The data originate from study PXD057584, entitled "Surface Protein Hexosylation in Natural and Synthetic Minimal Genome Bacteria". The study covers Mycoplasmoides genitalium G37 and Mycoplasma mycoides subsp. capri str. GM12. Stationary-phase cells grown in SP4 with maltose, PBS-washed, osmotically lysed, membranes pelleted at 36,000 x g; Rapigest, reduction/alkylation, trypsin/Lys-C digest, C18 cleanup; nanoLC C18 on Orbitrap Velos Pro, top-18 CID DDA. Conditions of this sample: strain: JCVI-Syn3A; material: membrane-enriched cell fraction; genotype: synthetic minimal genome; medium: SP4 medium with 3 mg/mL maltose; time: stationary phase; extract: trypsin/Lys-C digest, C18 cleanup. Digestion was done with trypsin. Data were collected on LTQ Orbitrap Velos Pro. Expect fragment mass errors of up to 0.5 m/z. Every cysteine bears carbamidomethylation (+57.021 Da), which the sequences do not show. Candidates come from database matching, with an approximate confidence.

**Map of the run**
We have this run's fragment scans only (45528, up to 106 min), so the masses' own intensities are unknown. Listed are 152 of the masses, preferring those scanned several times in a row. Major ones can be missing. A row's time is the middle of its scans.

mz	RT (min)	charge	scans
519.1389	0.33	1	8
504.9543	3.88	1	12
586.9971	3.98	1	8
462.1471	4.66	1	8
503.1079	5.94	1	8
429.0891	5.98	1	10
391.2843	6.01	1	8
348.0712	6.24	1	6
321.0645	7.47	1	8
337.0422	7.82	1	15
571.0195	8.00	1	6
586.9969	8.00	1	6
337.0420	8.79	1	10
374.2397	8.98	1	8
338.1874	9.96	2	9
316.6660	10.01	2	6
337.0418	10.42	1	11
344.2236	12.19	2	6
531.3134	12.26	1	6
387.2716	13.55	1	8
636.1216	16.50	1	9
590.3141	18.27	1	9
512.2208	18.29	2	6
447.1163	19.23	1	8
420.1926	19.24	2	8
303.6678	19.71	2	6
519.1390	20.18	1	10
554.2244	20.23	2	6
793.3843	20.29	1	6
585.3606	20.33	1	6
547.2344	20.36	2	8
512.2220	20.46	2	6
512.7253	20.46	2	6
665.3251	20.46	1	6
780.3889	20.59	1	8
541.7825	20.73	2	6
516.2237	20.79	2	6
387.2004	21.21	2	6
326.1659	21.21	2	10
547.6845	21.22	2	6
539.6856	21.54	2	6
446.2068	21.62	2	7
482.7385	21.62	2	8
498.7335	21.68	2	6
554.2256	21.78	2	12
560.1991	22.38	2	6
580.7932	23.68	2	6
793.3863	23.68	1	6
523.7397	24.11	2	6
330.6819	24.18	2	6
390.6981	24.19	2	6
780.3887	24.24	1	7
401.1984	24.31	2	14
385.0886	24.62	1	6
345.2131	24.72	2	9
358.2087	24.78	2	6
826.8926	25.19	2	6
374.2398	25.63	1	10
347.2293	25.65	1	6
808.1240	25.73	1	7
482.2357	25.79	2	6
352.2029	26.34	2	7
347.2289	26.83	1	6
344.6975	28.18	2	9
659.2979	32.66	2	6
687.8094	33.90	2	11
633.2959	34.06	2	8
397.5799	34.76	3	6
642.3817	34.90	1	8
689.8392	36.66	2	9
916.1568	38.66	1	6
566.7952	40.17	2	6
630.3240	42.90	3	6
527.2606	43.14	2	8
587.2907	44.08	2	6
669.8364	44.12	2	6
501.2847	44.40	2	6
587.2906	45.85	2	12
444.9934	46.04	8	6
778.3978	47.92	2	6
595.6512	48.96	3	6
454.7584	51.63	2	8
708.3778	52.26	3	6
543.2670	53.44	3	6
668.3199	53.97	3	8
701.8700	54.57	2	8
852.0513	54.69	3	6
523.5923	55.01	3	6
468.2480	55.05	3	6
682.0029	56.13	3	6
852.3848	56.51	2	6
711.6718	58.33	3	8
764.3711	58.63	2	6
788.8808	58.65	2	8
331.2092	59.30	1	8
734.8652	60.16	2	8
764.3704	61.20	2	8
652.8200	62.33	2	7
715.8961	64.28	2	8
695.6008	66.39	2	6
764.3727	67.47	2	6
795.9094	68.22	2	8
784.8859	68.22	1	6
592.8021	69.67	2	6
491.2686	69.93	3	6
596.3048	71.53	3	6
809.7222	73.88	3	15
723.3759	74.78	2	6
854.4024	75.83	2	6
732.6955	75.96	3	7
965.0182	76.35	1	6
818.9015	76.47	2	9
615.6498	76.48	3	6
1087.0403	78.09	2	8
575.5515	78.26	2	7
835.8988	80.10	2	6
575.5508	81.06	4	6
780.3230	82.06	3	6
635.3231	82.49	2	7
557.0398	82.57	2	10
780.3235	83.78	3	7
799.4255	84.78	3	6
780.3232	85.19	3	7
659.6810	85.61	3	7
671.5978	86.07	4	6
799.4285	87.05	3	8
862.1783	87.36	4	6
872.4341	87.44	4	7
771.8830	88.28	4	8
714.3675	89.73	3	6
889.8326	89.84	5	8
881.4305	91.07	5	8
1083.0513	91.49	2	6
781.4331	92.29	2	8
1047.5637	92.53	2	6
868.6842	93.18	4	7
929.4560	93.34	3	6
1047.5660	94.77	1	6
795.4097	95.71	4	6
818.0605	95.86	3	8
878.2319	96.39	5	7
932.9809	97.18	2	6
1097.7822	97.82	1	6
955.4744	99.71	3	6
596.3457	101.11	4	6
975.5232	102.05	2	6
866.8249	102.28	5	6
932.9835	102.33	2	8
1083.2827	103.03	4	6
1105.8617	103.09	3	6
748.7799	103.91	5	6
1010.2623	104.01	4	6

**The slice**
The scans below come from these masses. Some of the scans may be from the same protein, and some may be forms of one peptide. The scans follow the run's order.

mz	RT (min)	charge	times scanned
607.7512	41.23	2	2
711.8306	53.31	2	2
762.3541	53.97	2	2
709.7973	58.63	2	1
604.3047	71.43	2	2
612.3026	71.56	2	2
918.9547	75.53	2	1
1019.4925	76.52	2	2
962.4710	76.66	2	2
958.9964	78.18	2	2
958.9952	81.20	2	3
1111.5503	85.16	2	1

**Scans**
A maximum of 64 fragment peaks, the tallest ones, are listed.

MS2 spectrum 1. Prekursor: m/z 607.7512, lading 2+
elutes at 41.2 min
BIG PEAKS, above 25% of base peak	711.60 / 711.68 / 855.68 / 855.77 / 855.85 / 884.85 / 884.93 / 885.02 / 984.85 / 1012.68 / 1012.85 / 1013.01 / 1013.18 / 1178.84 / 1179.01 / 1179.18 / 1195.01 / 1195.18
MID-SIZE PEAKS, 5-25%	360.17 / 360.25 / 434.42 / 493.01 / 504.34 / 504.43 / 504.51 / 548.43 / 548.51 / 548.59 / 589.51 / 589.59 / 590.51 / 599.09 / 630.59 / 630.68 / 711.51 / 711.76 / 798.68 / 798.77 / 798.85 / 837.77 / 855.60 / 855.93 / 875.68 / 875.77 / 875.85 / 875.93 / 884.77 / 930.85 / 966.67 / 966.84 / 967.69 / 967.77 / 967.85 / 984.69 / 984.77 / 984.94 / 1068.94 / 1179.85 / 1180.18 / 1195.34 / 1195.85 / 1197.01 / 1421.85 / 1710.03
Interpreted peaks:
360.25	b3
434.42	y3
493.01	y8^2+
504.43	b5
548.51	y4
599.09	parent-H2O^2+
711.68	y5
798.77	y6
837.77	y7-H2O
855.77	y7
966.67	y8-H2O
984.85	y8
Peptide call: DDEGSYNWTK, probable, 90%

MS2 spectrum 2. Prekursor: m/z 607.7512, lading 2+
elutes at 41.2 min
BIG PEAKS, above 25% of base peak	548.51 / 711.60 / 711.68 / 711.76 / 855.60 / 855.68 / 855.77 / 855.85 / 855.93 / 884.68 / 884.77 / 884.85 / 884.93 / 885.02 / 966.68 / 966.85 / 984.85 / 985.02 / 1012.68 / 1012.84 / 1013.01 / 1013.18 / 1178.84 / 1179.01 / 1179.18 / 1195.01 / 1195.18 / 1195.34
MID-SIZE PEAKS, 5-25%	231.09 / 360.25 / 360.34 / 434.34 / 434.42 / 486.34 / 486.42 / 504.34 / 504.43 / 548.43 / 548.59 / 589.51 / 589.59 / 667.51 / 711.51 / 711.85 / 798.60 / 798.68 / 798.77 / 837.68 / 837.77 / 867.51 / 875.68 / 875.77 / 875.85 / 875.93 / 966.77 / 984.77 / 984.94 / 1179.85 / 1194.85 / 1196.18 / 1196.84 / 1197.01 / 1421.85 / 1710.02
The same precursor as scan 1 and at about the same time. Recurring here: that scan's b3, b5, y3, y4, y5, y6, y7 and y8.
Interpreted peaks:
360.25	b3
434.42	y3
486.34	b5-H2O
504.43	b5
548.51	y4
667.51	b6
711.68	y5
798.68	y6
837.68	y7-H2O
855.77	y7
966.77	y8-H2O
984.85	y8
Peptide call: DDEGSYNWTK, probable, 90%

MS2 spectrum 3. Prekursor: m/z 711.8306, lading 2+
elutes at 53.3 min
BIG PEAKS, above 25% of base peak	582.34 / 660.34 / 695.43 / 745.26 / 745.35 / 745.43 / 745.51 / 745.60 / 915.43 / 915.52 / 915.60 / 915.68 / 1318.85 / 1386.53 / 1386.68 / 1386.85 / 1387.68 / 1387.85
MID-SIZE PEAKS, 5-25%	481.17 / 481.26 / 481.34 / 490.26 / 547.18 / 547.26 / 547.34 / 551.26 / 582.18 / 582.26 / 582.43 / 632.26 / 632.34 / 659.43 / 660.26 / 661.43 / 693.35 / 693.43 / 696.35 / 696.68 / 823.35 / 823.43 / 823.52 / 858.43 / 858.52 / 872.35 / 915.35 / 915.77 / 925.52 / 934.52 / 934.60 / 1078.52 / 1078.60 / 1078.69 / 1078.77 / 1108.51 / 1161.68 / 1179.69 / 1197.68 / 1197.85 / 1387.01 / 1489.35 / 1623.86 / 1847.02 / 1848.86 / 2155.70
Interpreted peaks:
481.26	y4
490.26	b4-H2O
547.26	b5-H2O
582.34	y5
660.34	b6-H2O
745.43	y6
823.43	b7-H2O
858.43	y7
915.60	y8
925.52	b8-NH3
1078.60	y9
1161.68	y10-H2O
1179.69	y10
Peptide call: ENTYGIYTGYNK, probable, 90%

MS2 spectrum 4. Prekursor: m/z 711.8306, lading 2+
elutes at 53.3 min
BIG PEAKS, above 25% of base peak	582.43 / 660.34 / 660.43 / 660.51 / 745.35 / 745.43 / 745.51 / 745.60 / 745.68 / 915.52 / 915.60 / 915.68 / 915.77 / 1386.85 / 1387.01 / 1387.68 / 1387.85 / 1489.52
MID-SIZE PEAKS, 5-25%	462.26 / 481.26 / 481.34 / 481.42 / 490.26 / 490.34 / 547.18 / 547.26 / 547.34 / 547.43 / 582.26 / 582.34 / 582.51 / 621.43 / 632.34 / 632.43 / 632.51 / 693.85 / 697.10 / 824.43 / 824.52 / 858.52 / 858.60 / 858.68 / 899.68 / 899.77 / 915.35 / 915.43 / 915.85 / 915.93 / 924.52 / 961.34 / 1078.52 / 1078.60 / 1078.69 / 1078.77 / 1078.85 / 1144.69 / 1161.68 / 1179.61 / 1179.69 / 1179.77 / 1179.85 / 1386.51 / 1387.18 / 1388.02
Same precursor as scan 3 and at about the same time. Shared peaks include scan 3's y4, y5, y6, y7, y8, y9 and y10.
Interpreted peaks:
481.34	y4
490.26	b4-H2O
547.34	b5-H2O
582.43	y5
660.43	b6-H2O
745.51	y6
824.52	b7-NH3
858.60	y7
915.60	y8
924.52	b8-H2O
1078.69	y9
1144.69	b10-H2O
1161.68	y10-H2O
1179.85	y10
Peptide call: ENTYGIYTGYNK, probable, 90%

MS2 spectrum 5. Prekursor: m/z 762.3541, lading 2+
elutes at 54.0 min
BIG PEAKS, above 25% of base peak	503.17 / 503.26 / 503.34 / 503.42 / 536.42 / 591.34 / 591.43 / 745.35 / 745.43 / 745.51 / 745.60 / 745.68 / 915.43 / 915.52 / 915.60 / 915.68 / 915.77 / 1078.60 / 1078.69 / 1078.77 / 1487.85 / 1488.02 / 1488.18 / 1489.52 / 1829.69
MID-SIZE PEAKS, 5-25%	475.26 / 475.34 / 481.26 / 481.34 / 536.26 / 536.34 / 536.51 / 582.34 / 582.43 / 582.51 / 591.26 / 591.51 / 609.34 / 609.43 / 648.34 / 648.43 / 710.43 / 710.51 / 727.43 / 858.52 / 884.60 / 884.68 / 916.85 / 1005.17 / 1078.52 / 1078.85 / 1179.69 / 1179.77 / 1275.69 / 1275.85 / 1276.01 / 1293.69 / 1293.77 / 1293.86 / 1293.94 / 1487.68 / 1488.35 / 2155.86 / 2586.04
Against scan 3, the neutral mass is about 101.05 Da heavier. Shared peaks include scan 3's y4, y5, y6, y7, y8, y9 and y10.
Interpreted peaks:
481.26	y4
582.43	y5
591.34	b5-H2O
609.34	b5
648.43	b6-H2O
727.43	y6-H2O
745.51	y6
858.52	y7
915.60	y8
1078.69	y9
1179.77	y10
1275.85	y11-H2O
1293.86	y11
Peptide call: TENTYGIYTGYNK, probable, 90%

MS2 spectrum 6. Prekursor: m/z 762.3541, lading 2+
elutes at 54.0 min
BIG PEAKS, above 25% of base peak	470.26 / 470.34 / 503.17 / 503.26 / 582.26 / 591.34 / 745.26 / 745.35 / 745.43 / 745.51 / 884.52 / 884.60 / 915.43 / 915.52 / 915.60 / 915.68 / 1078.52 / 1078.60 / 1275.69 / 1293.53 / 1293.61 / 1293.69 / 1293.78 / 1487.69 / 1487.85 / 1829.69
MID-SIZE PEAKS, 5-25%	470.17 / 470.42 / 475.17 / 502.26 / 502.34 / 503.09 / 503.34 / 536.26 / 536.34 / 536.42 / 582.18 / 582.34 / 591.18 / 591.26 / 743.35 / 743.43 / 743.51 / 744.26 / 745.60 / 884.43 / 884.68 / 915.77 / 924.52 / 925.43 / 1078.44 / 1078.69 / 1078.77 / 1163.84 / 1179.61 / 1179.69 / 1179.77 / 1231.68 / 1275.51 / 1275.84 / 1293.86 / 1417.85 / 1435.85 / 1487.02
Same precursor as scan 5 and at about the same time. Shared peaks include that scan's y5, y6, y8, y9, y10 and y11.
Interpreted peaks:
582.26	y5
591.34	b5-H2O
745.43	y6
915.52	y8
924.52	b8-H2O
1078.52	y9
1179.77	y10
1293.69	y11
Peptide call: TENTYGIYTGYNK, probable, 90%

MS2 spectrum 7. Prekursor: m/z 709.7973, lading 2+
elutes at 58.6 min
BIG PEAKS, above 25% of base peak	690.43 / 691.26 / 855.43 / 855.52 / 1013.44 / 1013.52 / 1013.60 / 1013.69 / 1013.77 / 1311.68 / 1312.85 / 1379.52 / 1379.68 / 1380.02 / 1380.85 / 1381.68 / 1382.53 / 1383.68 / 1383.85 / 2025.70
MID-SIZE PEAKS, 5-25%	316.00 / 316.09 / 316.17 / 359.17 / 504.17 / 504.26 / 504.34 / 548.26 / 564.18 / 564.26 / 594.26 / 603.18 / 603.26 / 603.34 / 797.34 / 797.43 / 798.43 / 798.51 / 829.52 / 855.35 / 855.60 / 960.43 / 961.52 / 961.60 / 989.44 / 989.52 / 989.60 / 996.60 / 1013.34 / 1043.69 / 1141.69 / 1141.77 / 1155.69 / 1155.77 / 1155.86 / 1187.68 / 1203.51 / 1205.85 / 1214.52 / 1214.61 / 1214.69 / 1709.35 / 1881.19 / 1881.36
Against scan 1, this peptide measures about 204.09 Da heavier. Recurring here: scan 1's y4 and y7. Shifted by that mass: that scan's b3 to 564.26 (b5 here).
Interpreted peaks:
548.26	y4
564.26	b5
603.34	b6-H2O
690.43	b7-H2O
855.52	y7
1214.61	y10
Peptide call: GFDDEGSYNWTK, possible, 55%

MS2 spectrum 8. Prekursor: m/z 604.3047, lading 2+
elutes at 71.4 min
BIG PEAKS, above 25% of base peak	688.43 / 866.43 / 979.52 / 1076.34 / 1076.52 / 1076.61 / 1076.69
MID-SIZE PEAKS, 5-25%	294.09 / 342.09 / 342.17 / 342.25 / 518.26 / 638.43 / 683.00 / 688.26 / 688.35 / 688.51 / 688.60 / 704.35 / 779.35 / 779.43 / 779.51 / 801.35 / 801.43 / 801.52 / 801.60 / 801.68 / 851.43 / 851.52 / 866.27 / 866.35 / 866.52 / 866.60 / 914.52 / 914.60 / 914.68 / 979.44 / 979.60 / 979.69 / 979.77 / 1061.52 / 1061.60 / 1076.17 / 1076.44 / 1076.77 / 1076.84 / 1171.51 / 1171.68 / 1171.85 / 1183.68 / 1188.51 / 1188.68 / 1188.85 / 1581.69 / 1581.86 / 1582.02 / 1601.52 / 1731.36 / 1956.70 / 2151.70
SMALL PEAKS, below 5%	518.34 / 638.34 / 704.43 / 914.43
Interpreted peaks:
342.17	b3
518.26	y4-H2O
779.43	y6
866.43	y7
914.60	b8-H2O
979.52	y8
1061.60	b9
1076.52	y9
Peptide call: MPLSNELFEK, confident, 98%

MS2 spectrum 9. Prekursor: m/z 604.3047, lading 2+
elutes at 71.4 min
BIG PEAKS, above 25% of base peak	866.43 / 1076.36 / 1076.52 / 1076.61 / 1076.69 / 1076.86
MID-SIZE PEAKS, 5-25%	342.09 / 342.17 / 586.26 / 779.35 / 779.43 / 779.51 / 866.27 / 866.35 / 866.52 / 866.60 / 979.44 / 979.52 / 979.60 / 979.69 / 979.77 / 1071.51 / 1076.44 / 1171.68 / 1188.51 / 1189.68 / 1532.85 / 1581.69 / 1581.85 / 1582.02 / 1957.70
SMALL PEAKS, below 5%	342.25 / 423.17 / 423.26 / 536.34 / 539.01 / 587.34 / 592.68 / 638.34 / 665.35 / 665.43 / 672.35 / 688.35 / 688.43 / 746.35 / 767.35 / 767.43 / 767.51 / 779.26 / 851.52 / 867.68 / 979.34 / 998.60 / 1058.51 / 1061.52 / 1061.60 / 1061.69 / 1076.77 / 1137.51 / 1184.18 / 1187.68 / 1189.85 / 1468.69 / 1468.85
Same precursor as scan 8 and at about the same time. Shared peaks include that scan's b3, b9, y6, y7, y8 and y9.
Interpreted peaks:
342.17	b3
423.26	y3
536.34	y4
539.01	y9^2+
665.43	y5
672.35	b6
767.35	b7-H2O
779.43	y6
866.43	y7
979.69	y8
1058.51	y9-H2O
1061.52	b9
1076.52	y9
Peptide call: MPLSNELFEK, confident, 99%

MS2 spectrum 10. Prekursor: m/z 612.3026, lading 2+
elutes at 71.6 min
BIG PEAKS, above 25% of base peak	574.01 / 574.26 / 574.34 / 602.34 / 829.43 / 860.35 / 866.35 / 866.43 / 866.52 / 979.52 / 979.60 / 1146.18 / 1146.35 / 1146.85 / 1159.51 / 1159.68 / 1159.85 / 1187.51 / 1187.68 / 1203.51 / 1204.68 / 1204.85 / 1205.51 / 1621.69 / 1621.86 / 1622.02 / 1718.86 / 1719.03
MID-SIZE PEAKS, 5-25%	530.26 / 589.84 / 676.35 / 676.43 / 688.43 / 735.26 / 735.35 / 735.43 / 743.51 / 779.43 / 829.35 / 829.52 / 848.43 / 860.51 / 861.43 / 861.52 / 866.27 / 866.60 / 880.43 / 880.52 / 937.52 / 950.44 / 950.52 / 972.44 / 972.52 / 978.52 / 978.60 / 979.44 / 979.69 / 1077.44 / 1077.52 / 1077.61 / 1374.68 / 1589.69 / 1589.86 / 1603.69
Against scan 8, the neutral mass is about 16.00 Da heavier. Recurring here: that scan's y6, y7 and y8. Moved by the same mass: that scan's b9 to 1077.61.
Interpreted peaks:
688.43	b6
779.43	y6
848.43	y7-H2O
866.43	y7
979.60	y8
1077.61	b9
Peptide call: M[Oxidation]PLSNELFEK, likely, 80%

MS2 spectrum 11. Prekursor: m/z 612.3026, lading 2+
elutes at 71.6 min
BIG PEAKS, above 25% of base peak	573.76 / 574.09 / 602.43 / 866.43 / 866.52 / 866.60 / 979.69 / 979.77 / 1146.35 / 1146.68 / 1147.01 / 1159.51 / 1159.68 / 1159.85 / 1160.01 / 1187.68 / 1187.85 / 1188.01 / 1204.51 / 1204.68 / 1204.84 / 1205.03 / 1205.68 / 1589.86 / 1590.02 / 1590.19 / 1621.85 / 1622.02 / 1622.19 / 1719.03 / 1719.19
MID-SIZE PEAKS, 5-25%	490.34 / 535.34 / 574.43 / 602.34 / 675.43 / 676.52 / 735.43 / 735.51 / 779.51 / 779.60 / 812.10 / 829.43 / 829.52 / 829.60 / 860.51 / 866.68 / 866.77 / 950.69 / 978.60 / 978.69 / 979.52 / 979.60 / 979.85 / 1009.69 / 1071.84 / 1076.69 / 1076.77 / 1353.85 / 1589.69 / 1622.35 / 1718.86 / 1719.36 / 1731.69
Compared with scan 8, the neutral mass is about 16.00 Da heavier. Shared peaks include that scan's y6, y7, y8 and y9.
Interpreted peaks:
490.34	y8^2+
779.51	y6
866.52	y7
979.69	y8
1076.69	y9
Peptide call: M[Oxidation]PLSNELFEK, possible, 55%

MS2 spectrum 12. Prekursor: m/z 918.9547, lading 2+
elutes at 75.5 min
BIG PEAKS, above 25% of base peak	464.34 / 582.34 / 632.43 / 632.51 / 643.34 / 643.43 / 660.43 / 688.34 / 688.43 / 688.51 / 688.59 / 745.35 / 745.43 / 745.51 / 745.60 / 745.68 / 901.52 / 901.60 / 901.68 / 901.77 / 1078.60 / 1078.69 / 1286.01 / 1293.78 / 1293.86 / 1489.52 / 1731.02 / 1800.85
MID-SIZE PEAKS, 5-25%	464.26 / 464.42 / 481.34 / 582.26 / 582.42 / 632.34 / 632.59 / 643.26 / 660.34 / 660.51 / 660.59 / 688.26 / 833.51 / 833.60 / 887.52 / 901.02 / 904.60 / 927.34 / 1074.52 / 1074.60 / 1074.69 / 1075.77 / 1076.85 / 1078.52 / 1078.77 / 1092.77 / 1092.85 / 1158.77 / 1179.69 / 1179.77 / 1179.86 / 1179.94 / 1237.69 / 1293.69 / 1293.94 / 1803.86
Relative to scan 5, this peptide measures about 313.20 Da heavier. Recurring here: scan 5's y4, y5, y6, y9, y10 and y11.
Interpreted peaks:
464.34	y4-NH3
481.34	y4
582.34	y5
745.51	y6
904.60	b8-H2O
1074.60	b10-H2O
1078.69	y9
1092.77	b10
1179.77	y10
1237.69	b11-H2O
1293.78	y11
Peptide call: LSLTENTYGIYTGYNK, probable, 90%

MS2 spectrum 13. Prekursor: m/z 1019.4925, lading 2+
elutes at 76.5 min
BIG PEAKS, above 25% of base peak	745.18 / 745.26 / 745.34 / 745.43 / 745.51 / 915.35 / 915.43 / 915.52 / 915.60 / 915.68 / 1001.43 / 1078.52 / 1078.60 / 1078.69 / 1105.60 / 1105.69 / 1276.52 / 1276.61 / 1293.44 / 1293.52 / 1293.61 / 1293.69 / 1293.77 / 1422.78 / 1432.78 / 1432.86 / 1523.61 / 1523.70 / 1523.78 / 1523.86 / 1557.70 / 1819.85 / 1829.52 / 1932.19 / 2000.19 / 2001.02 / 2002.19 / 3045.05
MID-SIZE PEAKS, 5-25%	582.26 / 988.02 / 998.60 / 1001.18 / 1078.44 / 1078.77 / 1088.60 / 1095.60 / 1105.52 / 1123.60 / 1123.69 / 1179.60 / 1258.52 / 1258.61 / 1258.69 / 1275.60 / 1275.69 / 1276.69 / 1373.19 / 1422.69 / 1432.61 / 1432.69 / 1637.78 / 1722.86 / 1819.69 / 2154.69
Compared with scan 12, this peptide measures about 201.08 Da heavier. The peaks in common include that scan's y5, y9, y10 and y11.
Interpreted peaks:
582.26	y5
745.18	y6 or b7
915.43	y8
1078.60	y9
1095.60	a10
1105.69	b10-H2O
1123.69	b10
1179.60	y10
1275.60	b12-H2O or y11-H2O
1276.61	b12-NH3 or y11-NH3
1293.69	y11
1422.78	y12
1523.78	y13
1557.70	b14
Peptide call: NSLSLTENTYGIYTGYNK, confident, 99%

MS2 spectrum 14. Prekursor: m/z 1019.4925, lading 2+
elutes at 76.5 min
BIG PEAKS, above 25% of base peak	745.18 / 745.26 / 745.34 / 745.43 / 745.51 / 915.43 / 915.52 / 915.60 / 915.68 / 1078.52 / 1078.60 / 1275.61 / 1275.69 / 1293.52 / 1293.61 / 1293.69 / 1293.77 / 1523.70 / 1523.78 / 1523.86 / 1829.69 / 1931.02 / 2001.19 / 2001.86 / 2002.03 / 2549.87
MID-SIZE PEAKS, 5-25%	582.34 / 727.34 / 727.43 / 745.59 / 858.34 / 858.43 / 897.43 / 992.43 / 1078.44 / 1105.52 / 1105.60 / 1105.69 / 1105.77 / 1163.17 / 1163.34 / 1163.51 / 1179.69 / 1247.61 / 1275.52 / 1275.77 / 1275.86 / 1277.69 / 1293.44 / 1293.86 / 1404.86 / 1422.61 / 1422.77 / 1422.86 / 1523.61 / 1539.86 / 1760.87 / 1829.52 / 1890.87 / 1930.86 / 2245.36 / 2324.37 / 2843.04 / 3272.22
The same precursor as scan 13 and at about the same time. Shared peaks include that scan's y5, y8, y9, y10, y11, y12 and y13.
Interpreted peaks:
582.34	y5
727.43	b7-H2O
745.18	y6 or b7
858.43	y7
897.43	y8-H2O
915.52	y8
1078.52	y9
1105.52	b10-H2O
1163.51	b11-NH3
1179.69	y10
1275.61	b12-H2O
1293.77	y11
1422.86	y12
1523.78	y13
1539.86	b14-H2O
1760.87	b16-NH3
Peptide call: NSLSLTENTYGIYTGYNK, confident, 99%

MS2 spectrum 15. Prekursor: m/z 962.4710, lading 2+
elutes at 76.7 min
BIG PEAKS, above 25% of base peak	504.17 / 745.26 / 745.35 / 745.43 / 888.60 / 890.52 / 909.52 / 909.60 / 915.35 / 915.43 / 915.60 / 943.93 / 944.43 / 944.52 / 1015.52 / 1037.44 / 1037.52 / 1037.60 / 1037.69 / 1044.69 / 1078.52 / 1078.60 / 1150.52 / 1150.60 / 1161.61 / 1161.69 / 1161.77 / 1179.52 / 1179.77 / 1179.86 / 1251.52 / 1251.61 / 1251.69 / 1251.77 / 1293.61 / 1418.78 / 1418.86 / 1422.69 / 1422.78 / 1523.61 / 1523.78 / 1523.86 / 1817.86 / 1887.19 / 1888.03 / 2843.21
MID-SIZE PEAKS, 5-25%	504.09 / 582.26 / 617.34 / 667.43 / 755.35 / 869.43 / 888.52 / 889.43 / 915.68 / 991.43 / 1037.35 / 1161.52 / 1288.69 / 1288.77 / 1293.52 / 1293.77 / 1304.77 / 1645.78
Against scan 12, this peptide measures about 87.03 Da heavier. Recurring here: that scan's y5, y9, y10 and y11.
Interpreted peaks:
582.26	y5
745.26	y6 or b7
915.43	y8
991.43	b9-H2O
1078.52	y9
1161.61	b11-H2O
1179.77	y10
1293.61	y11
1422.78	y12
1523.86	y13
1645.78	b15-H2O
Peptide call: SLSLTENTYGIYTGYNK, probable, 90%

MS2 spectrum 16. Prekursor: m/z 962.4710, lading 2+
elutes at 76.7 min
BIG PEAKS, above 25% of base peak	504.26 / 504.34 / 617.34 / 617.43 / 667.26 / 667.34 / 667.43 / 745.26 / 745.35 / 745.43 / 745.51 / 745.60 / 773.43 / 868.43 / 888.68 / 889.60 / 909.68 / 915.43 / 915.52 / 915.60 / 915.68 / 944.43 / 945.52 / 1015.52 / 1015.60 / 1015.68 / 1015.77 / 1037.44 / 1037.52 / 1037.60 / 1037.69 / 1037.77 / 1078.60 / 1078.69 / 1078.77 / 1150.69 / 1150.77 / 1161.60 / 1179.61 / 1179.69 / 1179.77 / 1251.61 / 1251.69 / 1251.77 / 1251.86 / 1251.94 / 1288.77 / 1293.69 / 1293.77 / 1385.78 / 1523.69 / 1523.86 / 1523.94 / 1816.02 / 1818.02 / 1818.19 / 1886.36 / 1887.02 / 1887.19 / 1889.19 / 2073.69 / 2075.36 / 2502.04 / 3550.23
Same precursor as scan 15 and at about the same time. Shared peaks include that scan's y8, y9, y10, y11 and y13.
Interpreted peaks:
745.26	y6 or b7
915.52	y8
1078.69	y9
1161.60	b11-H2O or y10-H2O
1179.69	y10
1293.77	y11
1523.94	y13
Peptide call: SLSLTENTYGIYTGYNK, probable, 90%

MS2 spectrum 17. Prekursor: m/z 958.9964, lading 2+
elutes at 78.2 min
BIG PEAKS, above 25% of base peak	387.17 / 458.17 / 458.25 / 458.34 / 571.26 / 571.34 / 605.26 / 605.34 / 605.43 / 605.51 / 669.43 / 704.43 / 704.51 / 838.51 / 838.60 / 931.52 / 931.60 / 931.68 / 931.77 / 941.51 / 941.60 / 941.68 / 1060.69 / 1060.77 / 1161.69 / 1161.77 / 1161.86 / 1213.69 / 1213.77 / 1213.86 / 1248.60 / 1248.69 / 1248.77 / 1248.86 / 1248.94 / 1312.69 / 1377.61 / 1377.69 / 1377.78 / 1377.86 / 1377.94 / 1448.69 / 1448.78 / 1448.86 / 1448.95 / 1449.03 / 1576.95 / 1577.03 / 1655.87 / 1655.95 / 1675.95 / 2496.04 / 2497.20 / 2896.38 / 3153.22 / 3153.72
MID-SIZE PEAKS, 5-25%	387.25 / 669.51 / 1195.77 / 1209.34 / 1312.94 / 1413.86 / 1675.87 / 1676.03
Interpreted peaks:
605.34	y5
669.43	b6
704.51	y6
838.60	y15^2+
931.52	y8
1060.69	y9
1161.77	y10
1195.77	b11-H2O
1213.77	b11
1248.77	y11
1312.69	b12
1377.69	y12
1413.86	b13
1448.78	y13
1577.03	y14
1655.95	b15
1675.95	y15
Peptide call: LQVQAESTENLVTEIDK, confident, 99%

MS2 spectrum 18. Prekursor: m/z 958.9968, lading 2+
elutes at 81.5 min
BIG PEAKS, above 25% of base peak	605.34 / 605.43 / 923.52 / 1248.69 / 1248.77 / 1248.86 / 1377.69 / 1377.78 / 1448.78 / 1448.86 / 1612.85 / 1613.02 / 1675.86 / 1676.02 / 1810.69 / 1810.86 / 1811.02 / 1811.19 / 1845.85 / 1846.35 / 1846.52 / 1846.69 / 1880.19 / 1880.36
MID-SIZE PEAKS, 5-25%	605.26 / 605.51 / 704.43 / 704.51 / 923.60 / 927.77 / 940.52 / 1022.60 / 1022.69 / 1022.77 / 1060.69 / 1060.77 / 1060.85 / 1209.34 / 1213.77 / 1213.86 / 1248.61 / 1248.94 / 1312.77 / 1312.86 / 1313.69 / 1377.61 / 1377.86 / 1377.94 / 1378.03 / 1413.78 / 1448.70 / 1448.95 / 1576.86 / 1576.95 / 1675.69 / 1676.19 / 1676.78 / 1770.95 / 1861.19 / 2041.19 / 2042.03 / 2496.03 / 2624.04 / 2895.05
The same precursor as scan 17, but 3 min later. The peaks in common include that scan's y5, y6, y9, y11, y12, y13, y14 and y15.
Interpreted peaks:
605.34	y5
704.43	y6
1060.77	y9
1213.86	b11
1248.77	y11
1312.86	b12
1313.69	b12 M+1
1377.78	y12
1413.78	b13
1448.78	y13
1576.95	y14
1675.86	y15
1770.95	b16
Peptide call: LQVQAESTENLVTEIDK, probable, 90%

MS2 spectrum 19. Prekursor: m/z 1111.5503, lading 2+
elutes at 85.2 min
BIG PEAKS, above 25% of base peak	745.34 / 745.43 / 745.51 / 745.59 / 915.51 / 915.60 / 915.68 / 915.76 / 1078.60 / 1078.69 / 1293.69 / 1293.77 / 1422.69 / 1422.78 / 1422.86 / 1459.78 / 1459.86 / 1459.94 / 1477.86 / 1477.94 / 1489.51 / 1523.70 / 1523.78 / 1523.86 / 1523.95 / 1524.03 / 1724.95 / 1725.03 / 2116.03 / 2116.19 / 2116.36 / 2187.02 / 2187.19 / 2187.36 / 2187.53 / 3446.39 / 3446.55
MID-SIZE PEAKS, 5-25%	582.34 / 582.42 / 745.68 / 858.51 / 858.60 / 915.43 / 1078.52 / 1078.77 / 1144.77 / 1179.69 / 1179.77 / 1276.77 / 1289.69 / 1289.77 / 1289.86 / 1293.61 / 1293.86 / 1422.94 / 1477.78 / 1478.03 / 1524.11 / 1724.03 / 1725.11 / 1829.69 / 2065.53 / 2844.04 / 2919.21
Compared with scan 13, this peptide measures about 184.12 Da heavier. Shared peaks include that scan's y5, y8, y9, y10, y11, y12 and y13.
Interpreted peaks:
582.34	y5
745.43	y6
858.51	y7
915.60	y8
1078.60	y9
1144.77	b11
1179.69	y10
1276.77	y11-NH3
1289.77	b12-H2O
1293.77	y11
1422.78	y12
1459.86	b14-H2O
1477.94	b14
1523.86	y13
1724.03	y15 or b16-H2O
1725.03	b16-NH3
Peptide call: ALNSLSLTENTYGIYTGYNK, probable, 90%

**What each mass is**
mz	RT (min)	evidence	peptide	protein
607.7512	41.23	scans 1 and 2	DDEGSYNWTK	High affinity transport system p37 family protein (A0AAE2EJ81)
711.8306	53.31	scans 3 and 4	ENTYGIYTGYNK	High affinity transport system p37 family protein (A0AAE2EJ81)
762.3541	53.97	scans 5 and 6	TENTYGIYTGYNK	High affinity transport system p37 family protein (A0AAE2EJ81)
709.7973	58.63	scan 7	GFDDEGSYNWTK (uncertain)	High affinity transport system p37 family protein (A0AAE2EJ81), if the peptide is right
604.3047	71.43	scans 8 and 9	MPLSNELFEK	High affinity transport system p37 family protein (A0AAE2EJ81)
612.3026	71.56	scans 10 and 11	M[Oxidation]PLSNELFEK (uncertain)	High affinity transport system p37 family protein (A0AAE2EJ81), if the peptide is right
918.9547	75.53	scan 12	LSLTENTYGIYTGYNK	High affinity transport system p37 family protein (A0AAE2EJ81)
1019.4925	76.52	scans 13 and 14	NSLSLTENTYGIYTGYNK	High affinity transport system p37 family protein (A0AAE2EJ81)
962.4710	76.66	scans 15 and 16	SLSLTENTYGIYTGYNK	High affinity transport system p37 family protein (A0AAE2EJ81)
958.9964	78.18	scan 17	LQVQAESTENLVTEIDK	High affinity transport system p37 family protein (A0AAE2EJ81)
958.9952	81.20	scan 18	LQVQAESTENLVTEIDK	High affinity transport system p37 family protein (A0AAE2EJ81)
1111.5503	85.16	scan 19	ALNSLSLTENTYGIYTGYNK	High affinity transport system p37 family protein (A0AAE2EJ81)

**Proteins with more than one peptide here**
- Scans 1, 2, 3, 4, 5, 6, 8, 9, 12, 13, 14, 15, 16, 17, 18 and 19: 9 peptides of High affinity transport system p37 family protein (TS59_0880, A0AAE2EJ81, Mycoplasma mycoides). These scans cover residues 330-339, 434-453, 455-464 and 468-484 of its 490 residues. Scans 7, 10 and 11 may belong here too.